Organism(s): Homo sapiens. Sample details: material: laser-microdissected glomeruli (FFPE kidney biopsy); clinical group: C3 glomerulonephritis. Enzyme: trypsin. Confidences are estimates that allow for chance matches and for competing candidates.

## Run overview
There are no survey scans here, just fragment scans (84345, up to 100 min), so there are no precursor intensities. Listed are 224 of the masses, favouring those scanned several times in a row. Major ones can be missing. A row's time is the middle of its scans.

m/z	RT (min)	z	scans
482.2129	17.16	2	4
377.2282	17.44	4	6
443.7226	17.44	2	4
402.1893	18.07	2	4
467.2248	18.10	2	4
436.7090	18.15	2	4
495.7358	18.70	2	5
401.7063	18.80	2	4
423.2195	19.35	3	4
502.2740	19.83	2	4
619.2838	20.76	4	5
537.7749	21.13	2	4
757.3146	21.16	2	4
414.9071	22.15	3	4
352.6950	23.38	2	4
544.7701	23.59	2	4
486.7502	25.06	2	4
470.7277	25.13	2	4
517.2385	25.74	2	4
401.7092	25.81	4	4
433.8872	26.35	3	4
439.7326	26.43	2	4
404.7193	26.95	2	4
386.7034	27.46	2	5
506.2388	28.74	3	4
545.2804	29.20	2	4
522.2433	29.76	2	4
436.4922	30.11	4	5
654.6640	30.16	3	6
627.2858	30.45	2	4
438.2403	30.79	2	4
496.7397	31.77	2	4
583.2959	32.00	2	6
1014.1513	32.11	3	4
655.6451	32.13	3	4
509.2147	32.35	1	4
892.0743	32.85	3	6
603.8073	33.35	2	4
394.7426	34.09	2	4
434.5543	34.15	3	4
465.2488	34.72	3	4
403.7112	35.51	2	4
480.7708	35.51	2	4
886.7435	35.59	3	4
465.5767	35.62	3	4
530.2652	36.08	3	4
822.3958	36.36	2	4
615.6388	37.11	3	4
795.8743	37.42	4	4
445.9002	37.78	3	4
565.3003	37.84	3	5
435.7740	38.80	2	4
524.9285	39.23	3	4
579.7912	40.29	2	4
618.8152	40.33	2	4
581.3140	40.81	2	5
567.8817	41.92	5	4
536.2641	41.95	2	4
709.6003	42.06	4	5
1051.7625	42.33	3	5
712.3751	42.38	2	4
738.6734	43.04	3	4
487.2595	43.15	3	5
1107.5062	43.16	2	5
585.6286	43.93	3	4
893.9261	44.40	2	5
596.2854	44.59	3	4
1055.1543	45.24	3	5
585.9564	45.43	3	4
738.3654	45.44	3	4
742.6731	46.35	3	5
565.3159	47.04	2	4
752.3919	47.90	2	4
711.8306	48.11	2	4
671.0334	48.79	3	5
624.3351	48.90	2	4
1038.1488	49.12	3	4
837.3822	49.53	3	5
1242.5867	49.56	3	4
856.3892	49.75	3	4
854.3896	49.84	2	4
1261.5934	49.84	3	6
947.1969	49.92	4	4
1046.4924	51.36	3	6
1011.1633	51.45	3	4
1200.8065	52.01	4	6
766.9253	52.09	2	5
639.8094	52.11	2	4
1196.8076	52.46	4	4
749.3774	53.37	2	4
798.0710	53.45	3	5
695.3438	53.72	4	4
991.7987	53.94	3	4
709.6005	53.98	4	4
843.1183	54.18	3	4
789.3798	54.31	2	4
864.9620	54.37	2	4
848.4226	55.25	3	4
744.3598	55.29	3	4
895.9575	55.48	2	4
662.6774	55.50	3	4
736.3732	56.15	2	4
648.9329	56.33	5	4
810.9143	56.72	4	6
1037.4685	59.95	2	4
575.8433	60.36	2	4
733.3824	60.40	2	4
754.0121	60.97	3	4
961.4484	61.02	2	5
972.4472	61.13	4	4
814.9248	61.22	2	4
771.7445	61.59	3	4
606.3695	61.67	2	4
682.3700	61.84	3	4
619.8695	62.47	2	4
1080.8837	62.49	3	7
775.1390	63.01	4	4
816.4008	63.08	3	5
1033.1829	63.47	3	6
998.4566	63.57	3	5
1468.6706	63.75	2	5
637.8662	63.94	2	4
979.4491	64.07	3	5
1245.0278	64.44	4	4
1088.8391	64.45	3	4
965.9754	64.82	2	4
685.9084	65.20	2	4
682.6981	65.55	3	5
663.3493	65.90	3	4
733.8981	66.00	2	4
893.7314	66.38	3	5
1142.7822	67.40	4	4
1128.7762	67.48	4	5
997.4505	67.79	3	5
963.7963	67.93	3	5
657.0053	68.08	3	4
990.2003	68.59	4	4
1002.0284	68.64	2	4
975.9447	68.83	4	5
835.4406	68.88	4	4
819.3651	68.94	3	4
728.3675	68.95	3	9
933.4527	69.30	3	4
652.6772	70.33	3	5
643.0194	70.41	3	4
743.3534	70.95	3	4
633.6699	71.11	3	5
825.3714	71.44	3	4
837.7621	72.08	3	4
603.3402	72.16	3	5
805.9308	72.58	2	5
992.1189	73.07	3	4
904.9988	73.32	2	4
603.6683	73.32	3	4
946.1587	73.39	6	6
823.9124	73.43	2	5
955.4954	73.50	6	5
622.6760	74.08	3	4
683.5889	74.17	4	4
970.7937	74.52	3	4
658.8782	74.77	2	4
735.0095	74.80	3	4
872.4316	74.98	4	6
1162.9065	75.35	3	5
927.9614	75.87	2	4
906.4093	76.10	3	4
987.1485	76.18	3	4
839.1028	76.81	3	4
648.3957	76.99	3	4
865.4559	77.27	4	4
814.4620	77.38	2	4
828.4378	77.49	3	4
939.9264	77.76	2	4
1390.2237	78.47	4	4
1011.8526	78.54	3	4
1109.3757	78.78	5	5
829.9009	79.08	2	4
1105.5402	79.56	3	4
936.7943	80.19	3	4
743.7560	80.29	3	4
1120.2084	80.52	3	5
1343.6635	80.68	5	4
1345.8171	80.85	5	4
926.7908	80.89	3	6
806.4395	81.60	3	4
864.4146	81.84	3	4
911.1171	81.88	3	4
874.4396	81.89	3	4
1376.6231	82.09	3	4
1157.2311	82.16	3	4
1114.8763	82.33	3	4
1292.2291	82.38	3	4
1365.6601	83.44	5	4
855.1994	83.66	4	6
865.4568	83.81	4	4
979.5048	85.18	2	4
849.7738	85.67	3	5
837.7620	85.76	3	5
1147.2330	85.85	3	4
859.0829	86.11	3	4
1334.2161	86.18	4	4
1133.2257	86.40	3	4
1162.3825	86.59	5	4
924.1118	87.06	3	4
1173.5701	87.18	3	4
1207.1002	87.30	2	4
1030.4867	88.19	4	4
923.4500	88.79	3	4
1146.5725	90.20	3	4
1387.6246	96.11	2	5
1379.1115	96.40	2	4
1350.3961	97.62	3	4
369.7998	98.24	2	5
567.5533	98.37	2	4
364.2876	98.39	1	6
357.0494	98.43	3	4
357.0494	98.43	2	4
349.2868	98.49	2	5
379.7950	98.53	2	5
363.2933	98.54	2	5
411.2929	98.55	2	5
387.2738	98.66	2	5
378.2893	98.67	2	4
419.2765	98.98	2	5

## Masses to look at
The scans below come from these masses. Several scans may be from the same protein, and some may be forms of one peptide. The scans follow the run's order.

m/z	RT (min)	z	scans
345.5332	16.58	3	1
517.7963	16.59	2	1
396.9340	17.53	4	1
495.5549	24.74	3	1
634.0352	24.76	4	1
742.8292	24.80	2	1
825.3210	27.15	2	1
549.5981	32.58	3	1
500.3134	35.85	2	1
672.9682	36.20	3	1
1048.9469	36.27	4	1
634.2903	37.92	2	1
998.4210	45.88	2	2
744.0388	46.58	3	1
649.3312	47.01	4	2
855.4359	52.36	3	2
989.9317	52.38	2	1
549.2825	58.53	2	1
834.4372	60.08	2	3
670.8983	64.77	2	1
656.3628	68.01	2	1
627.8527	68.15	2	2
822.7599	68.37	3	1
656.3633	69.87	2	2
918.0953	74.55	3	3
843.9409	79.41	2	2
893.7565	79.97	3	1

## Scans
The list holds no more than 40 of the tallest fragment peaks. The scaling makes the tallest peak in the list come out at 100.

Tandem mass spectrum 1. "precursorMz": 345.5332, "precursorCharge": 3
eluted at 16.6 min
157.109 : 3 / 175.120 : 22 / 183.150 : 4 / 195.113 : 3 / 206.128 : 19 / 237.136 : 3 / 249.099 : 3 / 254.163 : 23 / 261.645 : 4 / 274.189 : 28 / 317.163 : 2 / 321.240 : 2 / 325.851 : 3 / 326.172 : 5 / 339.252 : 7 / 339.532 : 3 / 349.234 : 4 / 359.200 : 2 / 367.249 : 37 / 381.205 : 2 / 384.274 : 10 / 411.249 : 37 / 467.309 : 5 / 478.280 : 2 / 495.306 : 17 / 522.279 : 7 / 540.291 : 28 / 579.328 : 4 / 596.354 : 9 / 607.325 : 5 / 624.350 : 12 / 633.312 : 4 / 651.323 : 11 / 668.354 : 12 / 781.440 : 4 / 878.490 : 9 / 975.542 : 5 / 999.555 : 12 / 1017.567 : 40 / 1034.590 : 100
Best candidate: RPLQEHVR (99%)
Peak labels:
  157.11 y1-H2O
  175.12 y1
  206.13 y3^2
  237.14 b2-NH3
  254.16 b2
  261.65 y4-H2O^2
  274.19 y2
  339.25 a3
  339.53 p-H2O^3
  349.23 b3-H2O
  367.25 b3
  381.21 b6^2
  411.25 y3
  467.31 a4
  478.28 b4-NH3
  495.31 b4
  522.28 y4-H2O
  540.29 y4
  596.35 a5
  607.33 b5-NH3
  624.35 b5
  651.32 y5-NH3
  668.35 y5
  781.44 y6
  878.49 y7
  1034.59 p

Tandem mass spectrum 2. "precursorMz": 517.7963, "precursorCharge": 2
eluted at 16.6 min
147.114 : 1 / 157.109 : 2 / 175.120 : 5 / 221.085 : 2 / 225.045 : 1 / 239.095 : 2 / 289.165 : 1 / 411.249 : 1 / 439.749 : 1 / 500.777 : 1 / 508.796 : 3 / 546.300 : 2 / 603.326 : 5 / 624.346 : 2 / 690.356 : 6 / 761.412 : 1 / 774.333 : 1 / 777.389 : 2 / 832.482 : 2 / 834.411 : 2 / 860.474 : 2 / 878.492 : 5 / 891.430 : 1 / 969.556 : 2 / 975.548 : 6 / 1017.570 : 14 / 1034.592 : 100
Same neutral mass as scan 1, in a different charge state and at about the same time. Shared peaks include that scan's b5, y1, y3 and y7.
Best candidate: RPLQEHVR (90%)
Peak labels:
  157.11 y1-H2O
  175.12 y1
  411.25 y3
  439.75 y7^2
  508.80 p-H2O^2
  624.35 b5
  761.41 b6
  832.48 a7
  860.47 b7
  878.49 y7
  1034.59 p

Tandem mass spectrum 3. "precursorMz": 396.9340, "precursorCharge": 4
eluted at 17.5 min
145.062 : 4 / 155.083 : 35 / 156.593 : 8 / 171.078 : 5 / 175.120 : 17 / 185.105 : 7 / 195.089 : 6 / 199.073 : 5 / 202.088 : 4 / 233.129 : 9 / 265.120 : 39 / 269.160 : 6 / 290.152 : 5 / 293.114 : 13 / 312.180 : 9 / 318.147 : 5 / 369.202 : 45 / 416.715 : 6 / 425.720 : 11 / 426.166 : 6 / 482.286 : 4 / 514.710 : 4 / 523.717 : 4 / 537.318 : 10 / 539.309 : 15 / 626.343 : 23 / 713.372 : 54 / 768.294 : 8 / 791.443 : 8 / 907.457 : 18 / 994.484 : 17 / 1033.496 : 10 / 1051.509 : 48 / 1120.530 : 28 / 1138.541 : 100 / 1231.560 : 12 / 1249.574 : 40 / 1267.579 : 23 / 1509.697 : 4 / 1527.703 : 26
Best candidate: GPYESGSGHSSGLGHR (99%)
Peak labels:
  145.06 internal SG
  155.08 b2
  156.59 y2^2
  175.12 y1
  185.11 y3^2
  195.09 internal GH
  265.12 internal YE-CO
  290.15 a3
  293.11 internal YE
  312.18 y2
  318.15 b3
  369.20 y3
  416.72 y8-H2O^2
  425.72 y8^2
  482.29 y4
  514.71 b11-H2O^2
  523.72 b11^2
  539.31 y5
  626.34 y6
  713.37 y7
  907.46 y9
  994.48 y10
  1033.50 y11-H2O
  1051.51 y11
  1120.53 y12-H2O
  1138.54 y12
  1249.57 y13-H2O
  1267.58 y13
  1509.70 y15-H2O
  1527.70 y15

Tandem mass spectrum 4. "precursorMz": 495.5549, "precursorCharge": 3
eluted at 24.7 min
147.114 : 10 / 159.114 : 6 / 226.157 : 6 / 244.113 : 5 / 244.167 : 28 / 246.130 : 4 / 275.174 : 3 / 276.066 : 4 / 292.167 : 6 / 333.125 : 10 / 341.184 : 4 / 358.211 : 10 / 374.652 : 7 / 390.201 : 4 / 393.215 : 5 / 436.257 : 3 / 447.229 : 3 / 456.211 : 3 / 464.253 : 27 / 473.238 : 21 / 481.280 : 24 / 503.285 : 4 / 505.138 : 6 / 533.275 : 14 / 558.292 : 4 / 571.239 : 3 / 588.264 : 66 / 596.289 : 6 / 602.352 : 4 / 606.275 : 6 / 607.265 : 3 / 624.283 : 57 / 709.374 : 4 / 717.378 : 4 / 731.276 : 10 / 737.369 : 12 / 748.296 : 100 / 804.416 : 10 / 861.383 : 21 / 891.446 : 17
Best candidate: KYTAC[+57.0215]LC[+57.0215]DDNPK (99%)
Peak labels:
  147.11 y1
  226.16 y2-H2O
  244.17 y2
  276.07 internal C[+57.0215]D
  292.17 b2
  333.13 internal TAC[+57.0215]
  341.18 y3-NH3
  358.21 y3
  374.65 y6^2
  393.22 b3
  436.26 a4
  447.23 b4-NH3
  456.21 y4-NH3
  464.25 b4
  473.24 y4
  505.14 internal C[+57.0215]DDN
  571.24 y5-NH3
  588.26 y5
  596.29 a5
  606.28 b5-H2O
  624.28 b5
  709.37 a6
  731.28 y6-NH3
  737.37 b6
  748.30 y6
  861.38 y7

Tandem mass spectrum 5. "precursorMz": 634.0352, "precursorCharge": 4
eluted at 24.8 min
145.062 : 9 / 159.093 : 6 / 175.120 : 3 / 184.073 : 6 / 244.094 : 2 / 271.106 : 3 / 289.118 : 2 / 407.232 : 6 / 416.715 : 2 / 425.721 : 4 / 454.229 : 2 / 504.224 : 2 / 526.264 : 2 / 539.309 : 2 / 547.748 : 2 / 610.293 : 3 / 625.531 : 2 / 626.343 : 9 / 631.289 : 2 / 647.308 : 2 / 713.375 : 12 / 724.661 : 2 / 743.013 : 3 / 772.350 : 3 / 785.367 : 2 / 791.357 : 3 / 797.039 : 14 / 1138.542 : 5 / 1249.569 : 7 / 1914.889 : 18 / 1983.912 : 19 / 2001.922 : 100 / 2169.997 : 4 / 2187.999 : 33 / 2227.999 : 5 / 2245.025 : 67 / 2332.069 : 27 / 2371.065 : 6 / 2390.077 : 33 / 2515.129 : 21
Compared with scan 3, the neutral mass is about 948.40 Da heavier. Recurring here: scan 3's y1, y5, y6, y7, y8^2 and y12.
Best candidate: GSGSGWSSSRGPYESGSGHSSGLGHR (99%)
Peak labels:
  145.06 b2
  159.09 immonium W
  175.12 y1
  184.07 b3-H2O
  271.11 b4-H2O
  289.12 b4
  416.72 y8-H2O^2
  425.72 y8^2
  454.23 y9^2
  526.26 y11^2
  539.31 y5
  626.34 y6
  713.38 y7
  797.04 y24^3
  1138.54 y12
  1249.57 y13-H2O
  1914.89 y19
  1983.91 y20-H2O
  2001.92 y20
  2170.00 y21-H2O
  2188.00 y21
  2228.00 y22-NH3
  2245.03 y22
  2332.07 y23
  2371.07 y24-H2O

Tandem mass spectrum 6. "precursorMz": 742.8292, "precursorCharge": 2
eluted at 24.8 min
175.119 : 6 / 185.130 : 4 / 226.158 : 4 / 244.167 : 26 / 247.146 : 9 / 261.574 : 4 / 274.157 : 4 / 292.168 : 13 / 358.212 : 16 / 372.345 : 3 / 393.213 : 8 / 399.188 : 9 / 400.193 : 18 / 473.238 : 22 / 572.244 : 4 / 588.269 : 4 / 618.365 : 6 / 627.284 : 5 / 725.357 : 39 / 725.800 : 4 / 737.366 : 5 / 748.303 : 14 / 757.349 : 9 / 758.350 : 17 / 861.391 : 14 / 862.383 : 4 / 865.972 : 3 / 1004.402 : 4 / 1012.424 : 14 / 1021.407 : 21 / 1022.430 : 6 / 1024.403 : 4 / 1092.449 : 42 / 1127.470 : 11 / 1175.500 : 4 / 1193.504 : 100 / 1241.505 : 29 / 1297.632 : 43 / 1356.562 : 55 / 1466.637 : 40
Same neutral mass as scan 4, in a different charge state and at about the same time. Shared peaks include that scan's b3, b6, y2, y3, y4, y5, y6 and y7.
Best candidate: KYTAC[+57.0215]LC[+57.0215]DDNPK (99%)
Peak labels:
  226.16 y2-H2O
  244.17 y2
  274.16 b2-H2O
  292.17 b2
  358.21 y3
  393.21 b3
  473.24 y4
  588.27 y5
  737.37 b6
  748.30 y6
  861.39 y7
  1004.40 y8-NH3
  1012.42 b8
  1021.41 y8
  1092.45 y9
  1127.47 b9
  1175.50 y10-H2O
  1193.50 y10
  1241.51 b10
  1356.56 y11

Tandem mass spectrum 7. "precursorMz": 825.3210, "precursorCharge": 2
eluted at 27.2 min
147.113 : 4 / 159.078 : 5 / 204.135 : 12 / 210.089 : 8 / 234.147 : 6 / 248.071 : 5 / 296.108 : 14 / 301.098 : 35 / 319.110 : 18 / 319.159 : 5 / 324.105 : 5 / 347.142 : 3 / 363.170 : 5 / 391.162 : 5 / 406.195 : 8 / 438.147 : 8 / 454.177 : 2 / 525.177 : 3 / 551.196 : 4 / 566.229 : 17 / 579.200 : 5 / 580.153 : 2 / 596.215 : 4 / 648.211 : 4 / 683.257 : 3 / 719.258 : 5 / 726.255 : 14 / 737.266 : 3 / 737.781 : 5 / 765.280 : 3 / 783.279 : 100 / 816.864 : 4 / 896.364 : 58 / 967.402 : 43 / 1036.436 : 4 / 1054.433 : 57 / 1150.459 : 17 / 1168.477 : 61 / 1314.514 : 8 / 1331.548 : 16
Best candidate: ASC[+57.0215]YNSALGC[+57.0215]C[+57.0215]SDGK (99%)
Peak labels:
  147.11 y1
  159.08 b2
  204.14 y2
  248.07 internal SC[+57.0215]
  296.11 internal C[+57.0215]Y-CO
  301.10 b3-H2O
  319.11 b3
  319.16 y3
  324.11 internal C[+57.0215]Y
  406.20 y4
  438.15 internal C[+57.0215]YN
  525.18 internal SC[+57.0215]YN
  566.23 y5
  596.22 b5
  726.26 y6
  737.27 b7-NH3
  737.78 y13-NH3^2
  783.28 y7
  896.36 y8
  967.40 y9
  1054.43 y10
  1150.46 y11-H2O
  1168.48 y11
  1314.51 y12-NH3
  1331.55 y12

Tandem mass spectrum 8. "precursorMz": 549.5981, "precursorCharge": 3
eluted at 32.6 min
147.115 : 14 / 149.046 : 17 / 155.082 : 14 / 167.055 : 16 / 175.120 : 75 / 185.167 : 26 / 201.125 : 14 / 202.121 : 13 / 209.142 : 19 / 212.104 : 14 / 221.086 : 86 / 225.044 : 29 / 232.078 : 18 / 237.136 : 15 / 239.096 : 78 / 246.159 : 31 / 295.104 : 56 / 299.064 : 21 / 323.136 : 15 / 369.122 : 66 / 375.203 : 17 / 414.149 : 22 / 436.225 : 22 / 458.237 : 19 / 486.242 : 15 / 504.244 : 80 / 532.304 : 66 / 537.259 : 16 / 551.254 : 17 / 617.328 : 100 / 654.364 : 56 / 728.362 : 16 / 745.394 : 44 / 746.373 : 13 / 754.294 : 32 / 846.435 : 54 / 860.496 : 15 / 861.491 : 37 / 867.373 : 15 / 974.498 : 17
Best candidate: EAAC[+57.0215]LQQTQIEEAR (99%)
Peak labels:
  175.12 y1
  246.16 y2
  375.20 y3
  414.15 b4-H2O
  486.24 y4-H2O
  504.24 y4
  617.33 y5
  728.36 y6-NH3
  745.39 y6
  846.44 y7
  974.50 y8

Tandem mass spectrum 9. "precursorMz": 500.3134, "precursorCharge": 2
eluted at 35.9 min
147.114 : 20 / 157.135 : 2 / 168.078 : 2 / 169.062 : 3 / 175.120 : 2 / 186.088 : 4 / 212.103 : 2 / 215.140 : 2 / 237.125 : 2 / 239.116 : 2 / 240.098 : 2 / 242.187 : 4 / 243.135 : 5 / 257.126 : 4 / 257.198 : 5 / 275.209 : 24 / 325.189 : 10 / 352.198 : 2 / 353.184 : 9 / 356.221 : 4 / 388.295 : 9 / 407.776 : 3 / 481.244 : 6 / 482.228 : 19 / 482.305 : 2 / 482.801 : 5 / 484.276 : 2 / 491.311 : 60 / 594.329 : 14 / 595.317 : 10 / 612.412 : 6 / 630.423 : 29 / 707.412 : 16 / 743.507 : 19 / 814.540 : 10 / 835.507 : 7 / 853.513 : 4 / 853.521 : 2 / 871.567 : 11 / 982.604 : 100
Best candidate: QGALELIKK (99%)
Peak labels:
  147.11 y1
  168.08 b2-H2O
  169.06 b2-NH3
  186.09 b2
  215.14 internal LE-CO
  239.12 b3-H2O
  240.10 b3-NH3
  242.19 internal IK
  243.14 internal LE
  257.13 b3
  257.20 y2-H2O
  275.21 y2
  352.20 b4-H2O
  353.18 b4-NH3
  356.22 internal LEL
  388.30 y3
  407.78 y7^2
  481.24 b5-H2O
  482.23 b5-NH3
  491.31 p-H2O^2
  594.33 b6-H2O
  595.32 b6-NH3
  612.41 y5-H2O
  630.42 y5
  707.41 b7-H2O
  743.51 y6
  814.54 y7
  835.51 b8-H2O
  853.51 b8
  871.57 y8

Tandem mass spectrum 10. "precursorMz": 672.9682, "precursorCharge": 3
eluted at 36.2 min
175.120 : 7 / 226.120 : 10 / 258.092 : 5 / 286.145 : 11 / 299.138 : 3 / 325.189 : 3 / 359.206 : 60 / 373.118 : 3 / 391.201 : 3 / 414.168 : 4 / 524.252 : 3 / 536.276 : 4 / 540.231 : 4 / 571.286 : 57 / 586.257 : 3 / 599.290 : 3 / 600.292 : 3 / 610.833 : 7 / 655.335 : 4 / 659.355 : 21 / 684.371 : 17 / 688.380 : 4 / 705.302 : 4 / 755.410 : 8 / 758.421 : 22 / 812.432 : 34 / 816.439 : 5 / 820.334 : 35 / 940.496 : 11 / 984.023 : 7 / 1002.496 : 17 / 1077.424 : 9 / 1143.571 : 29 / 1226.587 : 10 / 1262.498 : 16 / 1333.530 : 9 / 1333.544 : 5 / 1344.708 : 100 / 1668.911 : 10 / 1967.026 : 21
Best candidate: KFDGPC[+57.0215]DPC[+57.0215]QGALPDPSR (99%)
Peak labels:
  175.12 y1
  258.09 internal PC[+57.0215]
  286.15 y5^2
  359.21 y3
  373.12 internal PC[+57.0215]D
  391.20 b3
  571.29 y5
  599.29 y11^2
  684.37 y6
  705.30 b6
  755.41 y7
  812.43 y8
  820.33 b7
  940.50 y9
  1077.42 b9
  1262.50 b11
  1333.53 b12

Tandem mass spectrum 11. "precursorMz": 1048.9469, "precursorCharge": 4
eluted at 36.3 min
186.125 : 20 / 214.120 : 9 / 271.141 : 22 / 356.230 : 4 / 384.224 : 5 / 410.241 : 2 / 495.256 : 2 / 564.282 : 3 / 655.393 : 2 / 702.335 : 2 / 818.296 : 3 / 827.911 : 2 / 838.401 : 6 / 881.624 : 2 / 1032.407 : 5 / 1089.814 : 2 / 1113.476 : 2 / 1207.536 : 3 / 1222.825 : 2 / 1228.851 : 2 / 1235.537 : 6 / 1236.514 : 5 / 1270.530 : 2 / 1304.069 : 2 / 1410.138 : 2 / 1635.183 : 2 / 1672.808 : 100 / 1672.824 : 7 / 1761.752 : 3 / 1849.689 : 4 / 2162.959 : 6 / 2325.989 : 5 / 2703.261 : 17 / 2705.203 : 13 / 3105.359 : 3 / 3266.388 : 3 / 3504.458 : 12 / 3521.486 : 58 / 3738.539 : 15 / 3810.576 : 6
Best candidate: [+57.0215]-GVGLAGC[+57.0215]PSAC[+57.0215]QC[+57.0215]NPHGSYGGTC[+57.0215]DPATGQC[+57.0215]SC[+57.0215]RPGVGGLR (35%); alternatively another sequence or form (65%)
Peak labels:
  186.13 a2
  214.12 b2
  271.14 b3
  356.23 a4
  384.22 b4
  655.39 y7
  702.34 y13^2
  827.91 y16-H2O^2
  838.40 b9-H2O
  1235.54 y24^2
  1270.53 y36^3
  1304.07 y25^2
  1672.81 y16
  2162.96 y21
  3266.39 y30
  3504.46 y33-NH3
  3521.49 y33
  3738.54 y35

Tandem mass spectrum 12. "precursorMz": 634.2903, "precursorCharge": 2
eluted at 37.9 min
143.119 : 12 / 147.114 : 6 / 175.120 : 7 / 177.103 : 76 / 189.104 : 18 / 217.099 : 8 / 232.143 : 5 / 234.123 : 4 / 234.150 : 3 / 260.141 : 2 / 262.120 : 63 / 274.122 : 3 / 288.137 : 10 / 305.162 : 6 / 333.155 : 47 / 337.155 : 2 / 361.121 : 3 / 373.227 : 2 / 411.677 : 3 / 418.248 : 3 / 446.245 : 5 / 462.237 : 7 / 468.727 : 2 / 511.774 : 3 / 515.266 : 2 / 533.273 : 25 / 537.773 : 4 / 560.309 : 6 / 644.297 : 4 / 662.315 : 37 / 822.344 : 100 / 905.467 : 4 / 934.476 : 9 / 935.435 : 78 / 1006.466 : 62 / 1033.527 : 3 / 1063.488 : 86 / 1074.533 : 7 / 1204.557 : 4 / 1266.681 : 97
Best candidate: [+57.0215]-FGALC[+57.0215]EAETGR (85%); alternatively another sequence or form (15%)
Peak labels:
  175.12 y1
  177.10 a1
  232.14 y2
  234.12 a2
  262.12 b2
  274.12 internal LC[+57.0215]
  305.16 a3
  333.16 b3
  361.12 internal C[+57.0215]EA
  411.68 y7^2
  418.25 a4
  446.25 b4
  462.24 y4
  515.27 y5-H2O
  533.27 y5
  644.30 y6-H2O
  662.32 y6
  822.34 y7
  935.44 y8
  1006.47 y9
  1063.49 y10

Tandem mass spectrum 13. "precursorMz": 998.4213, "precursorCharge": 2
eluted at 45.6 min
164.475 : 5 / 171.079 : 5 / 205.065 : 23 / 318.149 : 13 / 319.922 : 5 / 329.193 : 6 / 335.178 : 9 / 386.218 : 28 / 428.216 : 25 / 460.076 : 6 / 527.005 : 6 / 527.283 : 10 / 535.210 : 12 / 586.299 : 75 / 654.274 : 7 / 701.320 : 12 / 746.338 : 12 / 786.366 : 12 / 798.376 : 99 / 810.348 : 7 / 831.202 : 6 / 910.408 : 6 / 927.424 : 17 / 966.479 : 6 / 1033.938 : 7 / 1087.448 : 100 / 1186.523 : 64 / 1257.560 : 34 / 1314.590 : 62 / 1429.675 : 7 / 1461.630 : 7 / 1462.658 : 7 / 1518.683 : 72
Best candidate: GM[+15.9949]LC[+57.0215]GFGAVC[+57.0215]EPN[+0.9840]AEGPGR (99%)
Peak labels:
  205.07 b2
  318.15 b3
  329.19 y3
  386.22 y4
  535.21 b5
  586.30 y6
  701.32 y7
  746.34 b8-CH4SO
  798.38 y8
  810.35 b8
  910.41 y9-NH3
  927.42 y9
  1087.45 y10
  1186.52 y11
  1257.56 y12
  1314.59 y13
  1461.63 y14
  1518.68 y15

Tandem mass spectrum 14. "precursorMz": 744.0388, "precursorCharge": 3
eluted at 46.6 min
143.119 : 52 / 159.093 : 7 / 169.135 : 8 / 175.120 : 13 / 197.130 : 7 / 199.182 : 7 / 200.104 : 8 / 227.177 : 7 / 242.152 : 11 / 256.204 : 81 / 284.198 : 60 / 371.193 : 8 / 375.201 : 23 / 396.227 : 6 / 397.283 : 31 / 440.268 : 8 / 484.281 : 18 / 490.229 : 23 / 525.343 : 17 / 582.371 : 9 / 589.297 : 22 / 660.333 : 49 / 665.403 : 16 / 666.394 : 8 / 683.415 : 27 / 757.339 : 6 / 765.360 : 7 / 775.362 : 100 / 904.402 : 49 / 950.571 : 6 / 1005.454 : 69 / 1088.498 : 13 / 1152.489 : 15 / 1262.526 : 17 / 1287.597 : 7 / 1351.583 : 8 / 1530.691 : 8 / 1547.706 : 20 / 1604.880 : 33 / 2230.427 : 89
Best candidate: [+57.0215]-ILLQGTPVAQM[+15.9949]TEDAVDAER (65%); alternatively another sequence or form (35%)
Peak labels:
  143.12 a1
  169.14 internal PV-CO
  175.12 y1
  197.13 internal PV
  199.18 internal LL-CO
  200.10 internal AQ
  227.18 internal LL
  242.15 internal LQ
  256.20 a2
  284.20 b2
  375.20 y3
  396.23 internal PVAQ
  397.28 b3
  490.23 y4
  525.34 b4
  582.37 b5
  589.30 y5
  660.33 y6
  665.40 b6-H2O
  683.42 b6
  765.36 y14-H2O^2
  775.36 y7
  904.40 y8
  950.57 b9
  1005.45 y9
  1088.50 y10-CH4SO
  1152.49 y10
  1287.60 y12-CH4SO
  1351.58 y12
  1530.69 y14-NH3
  1547.71 y14

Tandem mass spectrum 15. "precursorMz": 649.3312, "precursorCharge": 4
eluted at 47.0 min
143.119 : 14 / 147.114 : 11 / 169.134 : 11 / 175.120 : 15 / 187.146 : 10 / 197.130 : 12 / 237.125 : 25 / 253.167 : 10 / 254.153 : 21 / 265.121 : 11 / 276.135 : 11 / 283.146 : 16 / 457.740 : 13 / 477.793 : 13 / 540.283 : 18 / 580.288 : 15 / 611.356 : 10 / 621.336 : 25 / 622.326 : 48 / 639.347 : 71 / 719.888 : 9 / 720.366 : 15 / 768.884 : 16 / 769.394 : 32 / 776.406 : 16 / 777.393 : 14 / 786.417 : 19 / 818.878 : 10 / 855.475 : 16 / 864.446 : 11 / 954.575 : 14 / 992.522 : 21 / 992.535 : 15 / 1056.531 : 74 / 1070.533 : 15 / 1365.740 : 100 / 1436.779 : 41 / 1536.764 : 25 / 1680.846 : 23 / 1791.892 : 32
Best candidate: QK[+14.0157]PDGVFQEDAPVIHQEM[+15.9949]IGGLR (40%); alternatively another sequence or form (60%)
Peak labels:
  169.13 internal PV-CO
  175.12 y1
  197.13 internal PV
  253.17 b2-H2O
  254.15 b2-NH3
  276.14 internal FQ
  457.74 b8^2
  540.28 b5
  611.36 a6
  621.34 b6-H2O
  622.33 b6-NH3
  639.35 b6
  769.39 b7-NH3
  776.41 y14^2
  786.42 b7
  855.48 y8-CH4SO
  992.54 y9-CH4SO
  1056.53 y9
  1365.74 y12
  1436.78 y13
  1680.85 y15
  1791.89 y16-NH3

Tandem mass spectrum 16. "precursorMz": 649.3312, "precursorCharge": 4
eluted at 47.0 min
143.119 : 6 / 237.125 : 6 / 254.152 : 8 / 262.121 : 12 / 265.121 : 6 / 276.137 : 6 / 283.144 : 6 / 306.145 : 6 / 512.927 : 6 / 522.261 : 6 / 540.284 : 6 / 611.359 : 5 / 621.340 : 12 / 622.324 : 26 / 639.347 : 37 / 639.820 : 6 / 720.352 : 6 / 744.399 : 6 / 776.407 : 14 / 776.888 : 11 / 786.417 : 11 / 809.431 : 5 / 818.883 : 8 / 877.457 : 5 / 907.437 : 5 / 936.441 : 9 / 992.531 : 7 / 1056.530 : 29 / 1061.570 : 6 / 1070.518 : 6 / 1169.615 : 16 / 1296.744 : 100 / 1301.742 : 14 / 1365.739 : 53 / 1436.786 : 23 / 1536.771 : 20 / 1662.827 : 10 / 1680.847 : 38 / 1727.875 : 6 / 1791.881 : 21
Best candidate: QK[+14.0157]PDGVFQEDAPVIHQEM[+15.9949]IGGLR (35%); alternatively another sequence or form (65%)
Peak labels:
  254.15 b2-NH3
  276.14 internal FQ
  522.26 b9^2
  540.28 b5
  611.36 a6
  621.34 b6-H2O
  622.32 b6-NH3
  639.35 b6
  776.41 y14^2
  786.42 b7
  992.53 y9-CH4SO
  1056.53 y9
  1169.62 y10
  1301.74 y12-CH4SO
  1365.74 y12
  1436.79 y13
  1662.83 y15-H2O
  1680.85 y15
  1791.88 y16-NH3

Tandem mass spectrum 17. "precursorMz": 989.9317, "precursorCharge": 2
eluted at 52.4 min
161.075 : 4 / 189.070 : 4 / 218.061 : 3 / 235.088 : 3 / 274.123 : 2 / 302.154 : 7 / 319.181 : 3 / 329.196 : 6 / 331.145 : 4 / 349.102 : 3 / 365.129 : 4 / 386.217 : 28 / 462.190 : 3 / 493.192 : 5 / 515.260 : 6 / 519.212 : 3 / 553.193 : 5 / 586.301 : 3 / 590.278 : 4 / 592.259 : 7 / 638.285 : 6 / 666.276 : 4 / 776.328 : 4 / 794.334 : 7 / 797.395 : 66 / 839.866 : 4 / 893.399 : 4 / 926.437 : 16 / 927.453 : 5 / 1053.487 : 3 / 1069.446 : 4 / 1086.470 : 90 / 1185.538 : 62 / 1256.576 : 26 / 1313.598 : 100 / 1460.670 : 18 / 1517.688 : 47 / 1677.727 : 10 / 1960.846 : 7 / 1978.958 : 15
Against scan 13, the neutral mass is about 16.98 Da lighter. Shared peaks include scan 13's y3, y4 and y6.
Best candidate: GMLC[+57.0215]GFGAVC[+57.0215]EPNAEGPGR (99%)
Peak labels:
  161.08 a2
  189.07 b2
  218.06 internal C[+57.0215]G
  274.12 internal LC[+57.0215]
  302.15 b3
  329.20 y3
  331.15 internal LC[+57.0215]G
  365.13 internal C[+57.0215]GF
  386.22 y4
  462.19 b4
  515.26 y5
  519.21 b5
  586.30 y6
  638.29 a6
  666.28 b6
  776.33 b8-H2O
  794.33 b8
  797.40 y8
  893.40 b9
  926.44 y9
  1069.45 y10-NH3
  1086.47 y10
  1185.54 y11
  1256.58 y12
  1313.60 y13
  1460.67 y14
  1517.69 y15
  1677.73 y16

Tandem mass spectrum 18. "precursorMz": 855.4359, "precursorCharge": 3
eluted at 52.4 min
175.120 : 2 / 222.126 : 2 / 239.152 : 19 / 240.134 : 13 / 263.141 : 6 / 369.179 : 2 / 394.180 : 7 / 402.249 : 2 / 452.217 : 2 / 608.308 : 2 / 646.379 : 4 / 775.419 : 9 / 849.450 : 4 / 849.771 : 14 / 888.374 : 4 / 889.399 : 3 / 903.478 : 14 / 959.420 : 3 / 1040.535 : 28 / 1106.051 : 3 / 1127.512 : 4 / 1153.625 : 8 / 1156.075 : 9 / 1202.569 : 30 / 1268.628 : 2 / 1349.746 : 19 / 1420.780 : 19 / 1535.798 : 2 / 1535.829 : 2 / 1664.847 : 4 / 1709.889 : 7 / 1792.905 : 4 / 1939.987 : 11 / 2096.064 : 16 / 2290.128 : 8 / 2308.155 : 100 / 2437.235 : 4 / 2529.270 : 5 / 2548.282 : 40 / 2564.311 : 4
Best candidate: QKPDGVFQEDAPVIHQEMIGGLR (99%)
Peak labels:
  175.12 y1
  239.15 b2-H2O
  240.13 b2-NH3
  369.18 internal PDGV
  402.25 y4
  452.22 b4-NH3
  608.31 b6-NH3
  646.38 y6
  775.42 y7
  849.45 p-H2O^3
  849.77 p-NH3^3
  903.48 y8
  1040.54 y9
  1106.05 y20^2
  1127.51 b10-NH3
  1153.63 y10
  1349.75 y12
  1420.78 y13
  1535.80 y14
  1664.85 y15
  1792.91 y16
  1939.99 y17
  2096.06 y19
  2290.13 y21-H2O
  2308.16 y21
  2564.31 p

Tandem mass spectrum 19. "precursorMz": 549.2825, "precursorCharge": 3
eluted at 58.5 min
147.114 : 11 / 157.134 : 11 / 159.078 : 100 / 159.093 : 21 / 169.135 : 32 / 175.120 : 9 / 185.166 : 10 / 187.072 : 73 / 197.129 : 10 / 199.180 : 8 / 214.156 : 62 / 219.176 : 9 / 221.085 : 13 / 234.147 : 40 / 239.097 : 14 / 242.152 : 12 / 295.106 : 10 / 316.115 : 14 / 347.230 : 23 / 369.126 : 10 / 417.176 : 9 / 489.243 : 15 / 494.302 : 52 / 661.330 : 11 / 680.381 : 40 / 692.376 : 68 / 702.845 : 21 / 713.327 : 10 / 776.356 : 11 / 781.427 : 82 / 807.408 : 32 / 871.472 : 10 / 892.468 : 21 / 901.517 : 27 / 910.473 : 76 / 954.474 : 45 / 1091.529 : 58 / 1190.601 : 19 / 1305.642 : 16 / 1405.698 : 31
Best candidate: [+57.0215]-AIVDVHFDPTTAFR (60%); alternatively another sequence or form (40%)
Peak labels:
  175.12 y1
  214.16 a2
  242.15 b2
  692.38 b6
  702.85 y12^2
  807.41 y7
  954.47 b8
  1091.53 y9
  1190.60 y10
  1305.64 y11

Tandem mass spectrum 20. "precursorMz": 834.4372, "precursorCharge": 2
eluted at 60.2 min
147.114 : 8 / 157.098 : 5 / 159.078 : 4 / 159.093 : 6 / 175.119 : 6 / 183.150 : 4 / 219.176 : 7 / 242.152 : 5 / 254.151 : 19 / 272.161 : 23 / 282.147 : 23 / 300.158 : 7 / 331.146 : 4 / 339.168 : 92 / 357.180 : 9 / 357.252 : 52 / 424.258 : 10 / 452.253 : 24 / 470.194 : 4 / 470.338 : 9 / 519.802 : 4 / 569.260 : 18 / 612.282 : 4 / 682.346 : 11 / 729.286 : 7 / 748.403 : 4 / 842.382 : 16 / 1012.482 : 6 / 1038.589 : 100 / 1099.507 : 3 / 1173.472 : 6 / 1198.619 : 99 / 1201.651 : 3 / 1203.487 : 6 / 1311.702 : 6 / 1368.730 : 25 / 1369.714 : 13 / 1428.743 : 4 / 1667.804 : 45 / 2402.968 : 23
Best candidate: E[+57.0215]LGIC[+57.0215]PDDAAVIPIK (35%); alternatively [+57.0215]-ELGIC[+57.0215]PDDAAVIPIK (10%); alternatively another sequence or form (55%)
The site of the modification is ambiguous.
Peak labels for the first candidate:
  147.11 y1
  159.08 a1
  242.15 internal AAV
  272.16 a2
  282.15 b2-H2O
  300.16 b2
  331.15 internal GIC[+57.0215]
  339.17 b3-H2O
  357.18 b3
  357.25 y3
  452.25 b4-H2O
  470.19 internal PDDAA
  470.34 y4
  519.80 y10^2
  569.26 internal PDDAAV
  612.28 b5-H2O
  842.38 b7
  1038.59 y10
  1198.62 y11
  1311.70 y12
  1368.73 y13

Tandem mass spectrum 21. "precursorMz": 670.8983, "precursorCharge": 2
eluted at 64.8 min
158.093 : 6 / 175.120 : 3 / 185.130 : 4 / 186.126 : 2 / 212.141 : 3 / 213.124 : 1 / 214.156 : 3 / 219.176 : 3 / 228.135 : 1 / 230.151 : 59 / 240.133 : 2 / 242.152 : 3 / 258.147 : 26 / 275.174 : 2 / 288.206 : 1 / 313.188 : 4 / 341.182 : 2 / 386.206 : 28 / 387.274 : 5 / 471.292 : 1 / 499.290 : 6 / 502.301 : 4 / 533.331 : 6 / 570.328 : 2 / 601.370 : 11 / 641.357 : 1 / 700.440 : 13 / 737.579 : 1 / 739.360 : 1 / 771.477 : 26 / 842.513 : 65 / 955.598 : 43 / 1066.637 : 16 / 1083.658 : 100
Best candidate: [+57.0215]-TVQIAAVVDVIR (55%); alternatively another sequence or form (45%)
Peak labels:
  158.09 y1-NH3
  175.12 y1
  185.13 internal IA
  214.16 internal QI-CO
  228.14 internal VQ
  230.15 a2
  240.13 b2-H2O
  242.15 internal QI
  258.15 b2
  288.21 y2
  313.19 internal QIA
  386.21 b3
  387.27 y3
  471.29 a4
  499.29 b4
  502.30 y4
  533.33 y10-H2O^2
  570.33 b5
  601.37 y5
  700.44 y6
  771.48 y7
  842.51 y8
  955.60 y9
  1066.64 y10-NH3
  1083.66 y10

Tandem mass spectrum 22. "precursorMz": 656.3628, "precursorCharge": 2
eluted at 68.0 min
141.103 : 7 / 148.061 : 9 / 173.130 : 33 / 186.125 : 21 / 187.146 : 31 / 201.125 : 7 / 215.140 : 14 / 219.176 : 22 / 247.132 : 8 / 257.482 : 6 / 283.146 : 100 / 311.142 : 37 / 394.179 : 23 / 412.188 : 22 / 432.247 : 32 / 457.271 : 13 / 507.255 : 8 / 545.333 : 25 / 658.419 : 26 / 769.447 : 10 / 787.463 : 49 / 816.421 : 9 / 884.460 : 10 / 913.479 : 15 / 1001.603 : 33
Best candidate: FYTIEILK[+57.0215]VE (90%)
Peak labels:
  148.06 y1
  187.15 internal TI-CO
  215.14 internal TI
  247.13 y2
  283.15 a2
  311.14 b2
  394.18 b3-H2O
  412.19 b3
  432.25 y3
  457.27 internal TIEI
  545.33 y4
  658.42 y5
  769.45 y6-H2O
  787.46 y6
  1001.60 y8

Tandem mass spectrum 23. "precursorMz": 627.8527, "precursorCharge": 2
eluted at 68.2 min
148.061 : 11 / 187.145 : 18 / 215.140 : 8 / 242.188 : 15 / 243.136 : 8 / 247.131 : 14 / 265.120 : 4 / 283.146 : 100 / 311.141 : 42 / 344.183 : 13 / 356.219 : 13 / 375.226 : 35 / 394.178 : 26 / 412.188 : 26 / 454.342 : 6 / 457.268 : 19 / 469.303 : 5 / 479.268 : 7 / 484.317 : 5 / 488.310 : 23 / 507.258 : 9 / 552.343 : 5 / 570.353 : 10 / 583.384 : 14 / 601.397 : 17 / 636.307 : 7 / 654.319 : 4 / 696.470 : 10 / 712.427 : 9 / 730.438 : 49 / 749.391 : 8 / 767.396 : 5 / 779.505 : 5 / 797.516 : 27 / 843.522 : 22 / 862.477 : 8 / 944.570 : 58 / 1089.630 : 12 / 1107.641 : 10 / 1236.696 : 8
Relative to scan 22, this peptide measures about 57.02 Da lighter. The peaks in common include scan 22's b2, b3, y1 and y2. Moved by the same mass: that scan's y3 to 375.23, y4 to 488.31, y5 to 601.40, y6 to 730.44, y8 to 944.57.
Best candidate: FYTIEILKVE (99%)
Peak labels:
  148.06 y1
  187.15 internal TI-CO
  215.14 internal TI
  242.19 internal LK
  243.14 internal IE
  247.13 y2
  265.12 internal YT
  283.15 a2
  311.14 b2
  344.18 internal TIE
  356.22 internal IEI
  375.23 y3
  394.18 b3-H2O
  412.19 b3
  454.34 internal ILKV
  457.27 internal TIEI
  469.30 internal IEIL
  484.32 internal EILK
  488.31 y4
  507.26 b4-H2O
  583.38 y5-H2O
  601.40 y5
  636.31 b5-H2O
  654.32 b5
  712.43 y6-H2O
  730.44 y6
  749.39 b6-H2O
  767.40 b6
  843.52 y7
  862.48 b7-H2O
  944.57 y8
  1089.63 b9-H2O
  1107.64 b9

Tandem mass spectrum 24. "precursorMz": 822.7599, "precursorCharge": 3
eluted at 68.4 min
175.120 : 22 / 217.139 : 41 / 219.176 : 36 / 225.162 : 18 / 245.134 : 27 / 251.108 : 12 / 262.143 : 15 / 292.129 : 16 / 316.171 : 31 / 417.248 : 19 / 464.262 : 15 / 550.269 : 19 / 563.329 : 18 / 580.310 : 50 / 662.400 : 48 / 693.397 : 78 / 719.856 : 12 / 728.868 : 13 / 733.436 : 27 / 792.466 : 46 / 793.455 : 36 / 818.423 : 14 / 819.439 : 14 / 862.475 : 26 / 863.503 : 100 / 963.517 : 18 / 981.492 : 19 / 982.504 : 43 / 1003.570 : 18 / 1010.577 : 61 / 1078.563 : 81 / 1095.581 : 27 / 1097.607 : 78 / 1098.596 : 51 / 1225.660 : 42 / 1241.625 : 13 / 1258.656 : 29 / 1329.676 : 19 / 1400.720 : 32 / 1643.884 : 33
Best candidate: GAVHVVVAETDYQSFAVLYLER (99%)
Peak labels:
  175.12 y1
  292.13 internal YQ
  417.25 y3
  464.26 b5
  563.33 b6
  580.31 y4
  662.40 b7
  693.40 y5
  719.86 b14-H2O^2
  728.87 b14^2
  733.44 b8
  792.47 y6
  862.48 b9
  863.50 y7
  963.52 b10
  1010.58 y8
  1078.56 b11
  1097.61 y9
  1225.66 y10
  1241.63 b12
Probable co-eluting peptide: MLAAYLYEVSQLKD/2 at m/z 822.42, with b2 245.13, y2 262.14, b3 316.17, b5 550.27, y7 818.42, y8 981.49

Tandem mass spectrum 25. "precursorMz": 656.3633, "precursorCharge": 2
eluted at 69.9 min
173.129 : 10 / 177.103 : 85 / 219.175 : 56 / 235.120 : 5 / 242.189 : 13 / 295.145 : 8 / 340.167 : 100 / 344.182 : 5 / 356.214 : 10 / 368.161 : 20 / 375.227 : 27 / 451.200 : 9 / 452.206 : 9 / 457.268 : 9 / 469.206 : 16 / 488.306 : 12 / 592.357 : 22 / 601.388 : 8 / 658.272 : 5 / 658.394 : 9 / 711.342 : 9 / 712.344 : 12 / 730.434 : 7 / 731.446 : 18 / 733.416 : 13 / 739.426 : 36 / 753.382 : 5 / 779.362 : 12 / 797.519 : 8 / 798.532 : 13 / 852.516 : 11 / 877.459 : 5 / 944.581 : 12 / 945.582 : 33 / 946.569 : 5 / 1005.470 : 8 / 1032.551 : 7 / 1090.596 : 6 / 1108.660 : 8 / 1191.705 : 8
Against scan 23, the neutral mass is about 57.02 Da heavier. Shared peaks include that scan's y3, y4, y5, y6 and y8. Moved by the same mass: scan 23's b2 to 368.16, b3 to 469.21, b5 to 711.34.
Best candidate: [+57.0215]-FYTIEILKVE (70%); alternatively another sequence or form (30%)
Peak labels:
  177.10 a1
  242.19 internal LK
  340.17 a2
  344.18 internal TIE
  368.16 b2
  375.23 y3
  451.20 b3-H2O
  457.27 internal TIEI
  469.21 b3
  488.31 y4
  601.39 y5
  711.34 b5
  730.43 y6
  944.58 y8
  1090.60 y9-NH3

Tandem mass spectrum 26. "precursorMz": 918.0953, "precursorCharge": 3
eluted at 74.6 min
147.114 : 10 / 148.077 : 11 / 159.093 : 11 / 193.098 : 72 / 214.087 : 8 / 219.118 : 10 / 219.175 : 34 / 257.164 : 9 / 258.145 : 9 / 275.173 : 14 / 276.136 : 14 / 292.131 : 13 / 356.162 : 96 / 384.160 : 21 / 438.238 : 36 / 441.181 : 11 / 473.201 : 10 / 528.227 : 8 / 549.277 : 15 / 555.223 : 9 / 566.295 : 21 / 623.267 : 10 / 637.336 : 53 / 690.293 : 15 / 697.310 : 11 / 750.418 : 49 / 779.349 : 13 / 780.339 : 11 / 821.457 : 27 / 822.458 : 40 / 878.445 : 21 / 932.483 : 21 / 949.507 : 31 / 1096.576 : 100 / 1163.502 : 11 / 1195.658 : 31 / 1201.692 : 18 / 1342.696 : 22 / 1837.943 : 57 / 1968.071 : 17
Best candidate: [+57.0215]-YYGGGYGSTQATFM[+15.9949]VFQALAQYQK (70%); alternatively another sequence or form (30%)
Peak labels:
  147.11 y1
  193.10 a1
  257.16 y2-H2O
  258.15 y2-NH3
  275.17 y2
  276.14 internal FQ
  292.13 internal QY
  356.16 a2
  384.16 b2
  438.24 y3
  441.18 b3
  549.28 y4-NH3
  555.22 b5
  566.30 y4
  637.34 y5
  750.42 y6
  821.46 y7
  932.48 y8-NH3
  949.51 y8
  1096.58 y9
  1195.66 y10
  1342.70 y11

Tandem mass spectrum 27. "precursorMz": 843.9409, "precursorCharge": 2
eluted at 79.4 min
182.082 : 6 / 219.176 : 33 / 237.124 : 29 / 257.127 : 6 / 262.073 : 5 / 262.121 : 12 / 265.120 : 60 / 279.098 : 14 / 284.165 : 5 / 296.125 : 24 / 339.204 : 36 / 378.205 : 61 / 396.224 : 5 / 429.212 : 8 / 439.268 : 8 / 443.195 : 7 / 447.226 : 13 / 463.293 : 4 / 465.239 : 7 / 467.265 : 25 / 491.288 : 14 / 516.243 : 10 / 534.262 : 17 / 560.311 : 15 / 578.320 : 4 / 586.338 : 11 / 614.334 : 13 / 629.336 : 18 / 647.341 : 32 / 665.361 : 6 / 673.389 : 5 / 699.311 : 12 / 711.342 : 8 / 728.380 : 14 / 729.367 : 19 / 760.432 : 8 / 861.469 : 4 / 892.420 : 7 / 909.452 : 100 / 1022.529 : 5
Best candidate: TYLISSIPLQGAFNY (99%)
Peak labels:
  182.08 y1
  237.12 a2
  257.13 internal QGA
  262.12 internal FN
  265.12 b2
  279.10 y2-NH3
  296.13 y2
  339.20 internal PLQ
  378.21 b3
  396.22 internal PLQG
  443.20 y3
  463.29 a4
  467.27 internal PLQGA
  491.29 b4
  560.31 b5-H2O
  578.32 b5
  614.33 internal PLQGAF
  647.34 b6-H2O
  665.36 b6
  699.31 y6
  760.43 b7-H2O
  892.42 y8-NH3
  909.45 y8
  1022.53 y9

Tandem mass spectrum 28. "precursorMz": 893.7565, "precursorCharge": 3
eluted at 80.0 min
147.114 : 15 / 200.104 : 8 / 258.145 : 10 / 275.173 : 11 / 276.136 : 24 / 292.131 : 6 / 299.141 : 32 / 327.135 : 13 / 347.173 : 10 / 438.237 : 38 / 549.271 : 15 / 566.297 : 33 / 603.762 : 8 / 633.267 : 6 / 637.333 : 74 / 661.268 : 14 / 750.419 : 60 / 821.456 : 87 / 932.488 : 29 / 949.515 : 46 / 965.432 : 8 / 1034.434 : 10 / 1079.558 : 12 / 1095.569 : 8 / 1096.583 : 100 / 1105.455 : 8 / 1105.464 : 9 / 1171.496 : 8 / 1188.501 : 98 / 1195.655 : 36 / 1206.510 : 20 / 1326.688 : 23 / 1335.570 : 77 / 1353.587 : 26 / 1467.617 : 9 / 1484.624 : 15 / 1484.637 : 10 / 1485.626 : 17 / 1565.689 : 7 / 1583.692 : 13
Best candidate: YYGGGYGSTQATFMVFQALAQYQK (99%)
Peak labels:
  147.11 y1
  200.10 internal QA
  258.15 y2-NH3
  275.17 y2
  276.14 internal FQ
  292.13 internal QY
  299.14 a2
  327.14 b2
  347.17 internal FQA
  438.24 y3
  549.27 y4-NH3
  566.30 y4
  633.27 a6
  637.33 y5
  661.27 b6
  750.42 y6
  821.46 y7
  932.49 y8-NH3
  949.52 y8
  1034.43 b10
  1079.56 y9-NH3
  1096.58 y9
  1105.46 b11
  1188.50 b12-H2O
  1195.66 y10
  1206.51 b12
  1326.69 y11
  1335.57 b13-H2O
  1353.59 b13
  1484.62 b14
  1485.63 b14 isotope
  1565.69 b15-H2O
  1583.69 b15

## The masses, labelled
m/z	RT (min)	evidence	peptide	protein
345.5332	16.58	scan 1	RPLQEHVR	AGRN
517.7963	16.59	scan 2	RPLQEHVR	AGRN
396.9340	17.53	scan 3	GPYESGSGHSSGLGHR	HRNR, a contaminant
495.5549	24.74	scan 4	KYTAC[+57.0215]LC[+57.0215]DDNPK	PIP
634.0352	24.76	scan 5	GSGSGWSSSRGPYESGSGHSSGLGHR	HRNR, a contaminant
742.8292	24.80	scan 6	KYTAC[+57.0215]LC[+57.0215]DDNPK	PIP
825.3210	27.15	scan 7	ASC[+57.0215]YNSALGC[+57.0215]C[+57.0215]SDGK	AGRN
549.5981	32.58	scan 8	EAAC[+57.0215]LQQTQIEEAR	AGRN
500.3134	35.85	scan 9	QGALELIKK	C3
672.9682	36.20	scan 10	KFDGPC[+57.0215]DPC[+57.0215]QGALPDPSR	AGRN
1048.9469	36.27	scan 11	[+57.0215]-GVGLAGC[+57.0215]PSAC[+57.0215]QC[+57.0215]NPHGSYGGTC[+57.0215]DPATGQC[+57.0215]SC[+57.0215]RPGVGGLR (only a guess)	AGRN, if the peptide is right
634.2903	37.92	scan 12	[+57.0215]-FGALC[+57.0215]EAETGR	AGRN
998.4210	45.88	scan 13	GM[+15.9949]LC[+57.0215]GFGAVC[+57.0215]EPN[+0.9840]AEGPGR	AGRN
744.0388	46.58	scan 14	[+57.0215]-ILLQGTPVAQM[+15.9949]TEDAVDAER (uncertain)	C3, if the peptide is right
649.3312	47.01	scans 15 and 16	QK[+14.0157]PDGVFQEDAPVIHQEM[+15.9949]IGGLR (only a guess)	C3, if the peptide is right
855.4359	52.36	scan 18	QKPDGVFQEDAPVIHQEMIGGLR	C3
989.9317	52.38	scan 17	GMLC[+57.0215]GFGAVC[+57.0215]EPNAEGPGR	AGRN
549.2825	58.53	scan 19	[+57.0215]-AIVDVHFDPTTAFR (uncertain)	AGRN, if the peptide is right
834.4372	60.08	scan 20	E[+57.0215]LGIC[+57.0215]PDDAAVIPIK (only a guess)	PIP, if the peptide is right
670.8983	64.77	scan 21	[+57.0215]-TVQIAAVVDVIR (uncertain)	PIP, if the peptide is right
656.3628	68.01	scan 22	FYTIEILK[+57.0215]VE	PIP
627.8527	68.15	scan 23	FYTIEILKVE	PIP
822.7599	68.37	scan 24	GAVHVVVAETDYQSFAVLYLER	C8G
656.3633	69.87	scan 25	[+57.0215]-FYTIEILKVE (uncertain)	PIP, if the peptide is right
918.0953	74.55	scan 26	[+57.0215]-YYGGGYGSTQATFM[+15.9949]VFQALAQYQK (uncertain)	C3, if the peptide is right
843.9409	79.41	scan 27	TYLISSIPLQGAFNY	PIP
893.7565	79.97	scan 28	YYGGGYGSTQATFMVFQALAQYQK	C3

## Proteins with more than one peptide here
- Scans 1, 2, 7, 8, 10, 12, 13 and 17: 6 peptides of Agrin (AGRN, O00468). These scans cover residues 174-192, 312-329, 542-552, 647-660, 1103-1117 and 1239-1246 of its 2068 residues. Scans 11 and 19 may belong here too.
- Scans 3 and 5: 2 peptides of Hornerin (HRNR, Q86YZ3), a common contaminant. These scans cover residues 1038-1053 and 1968-1993 of its 2850 residues.
- Scans 4, 6, 22, 23 and 27: 3 peptides of Prolactin-inducible protein (PIP, P12273). These scans cover residues 70-96 and 137-146 of its 146 residues. Scans 20, 21 and 25 may belong here too.
- Scans 9, 18 and 28: 3 peptides of Complement C3 (C3, P01024). These scans cover residues 1043-1051, 1112-1134 and 1261-1284 of its 1663 residues. Scans 14, 15, 16 and 26 may belong here too.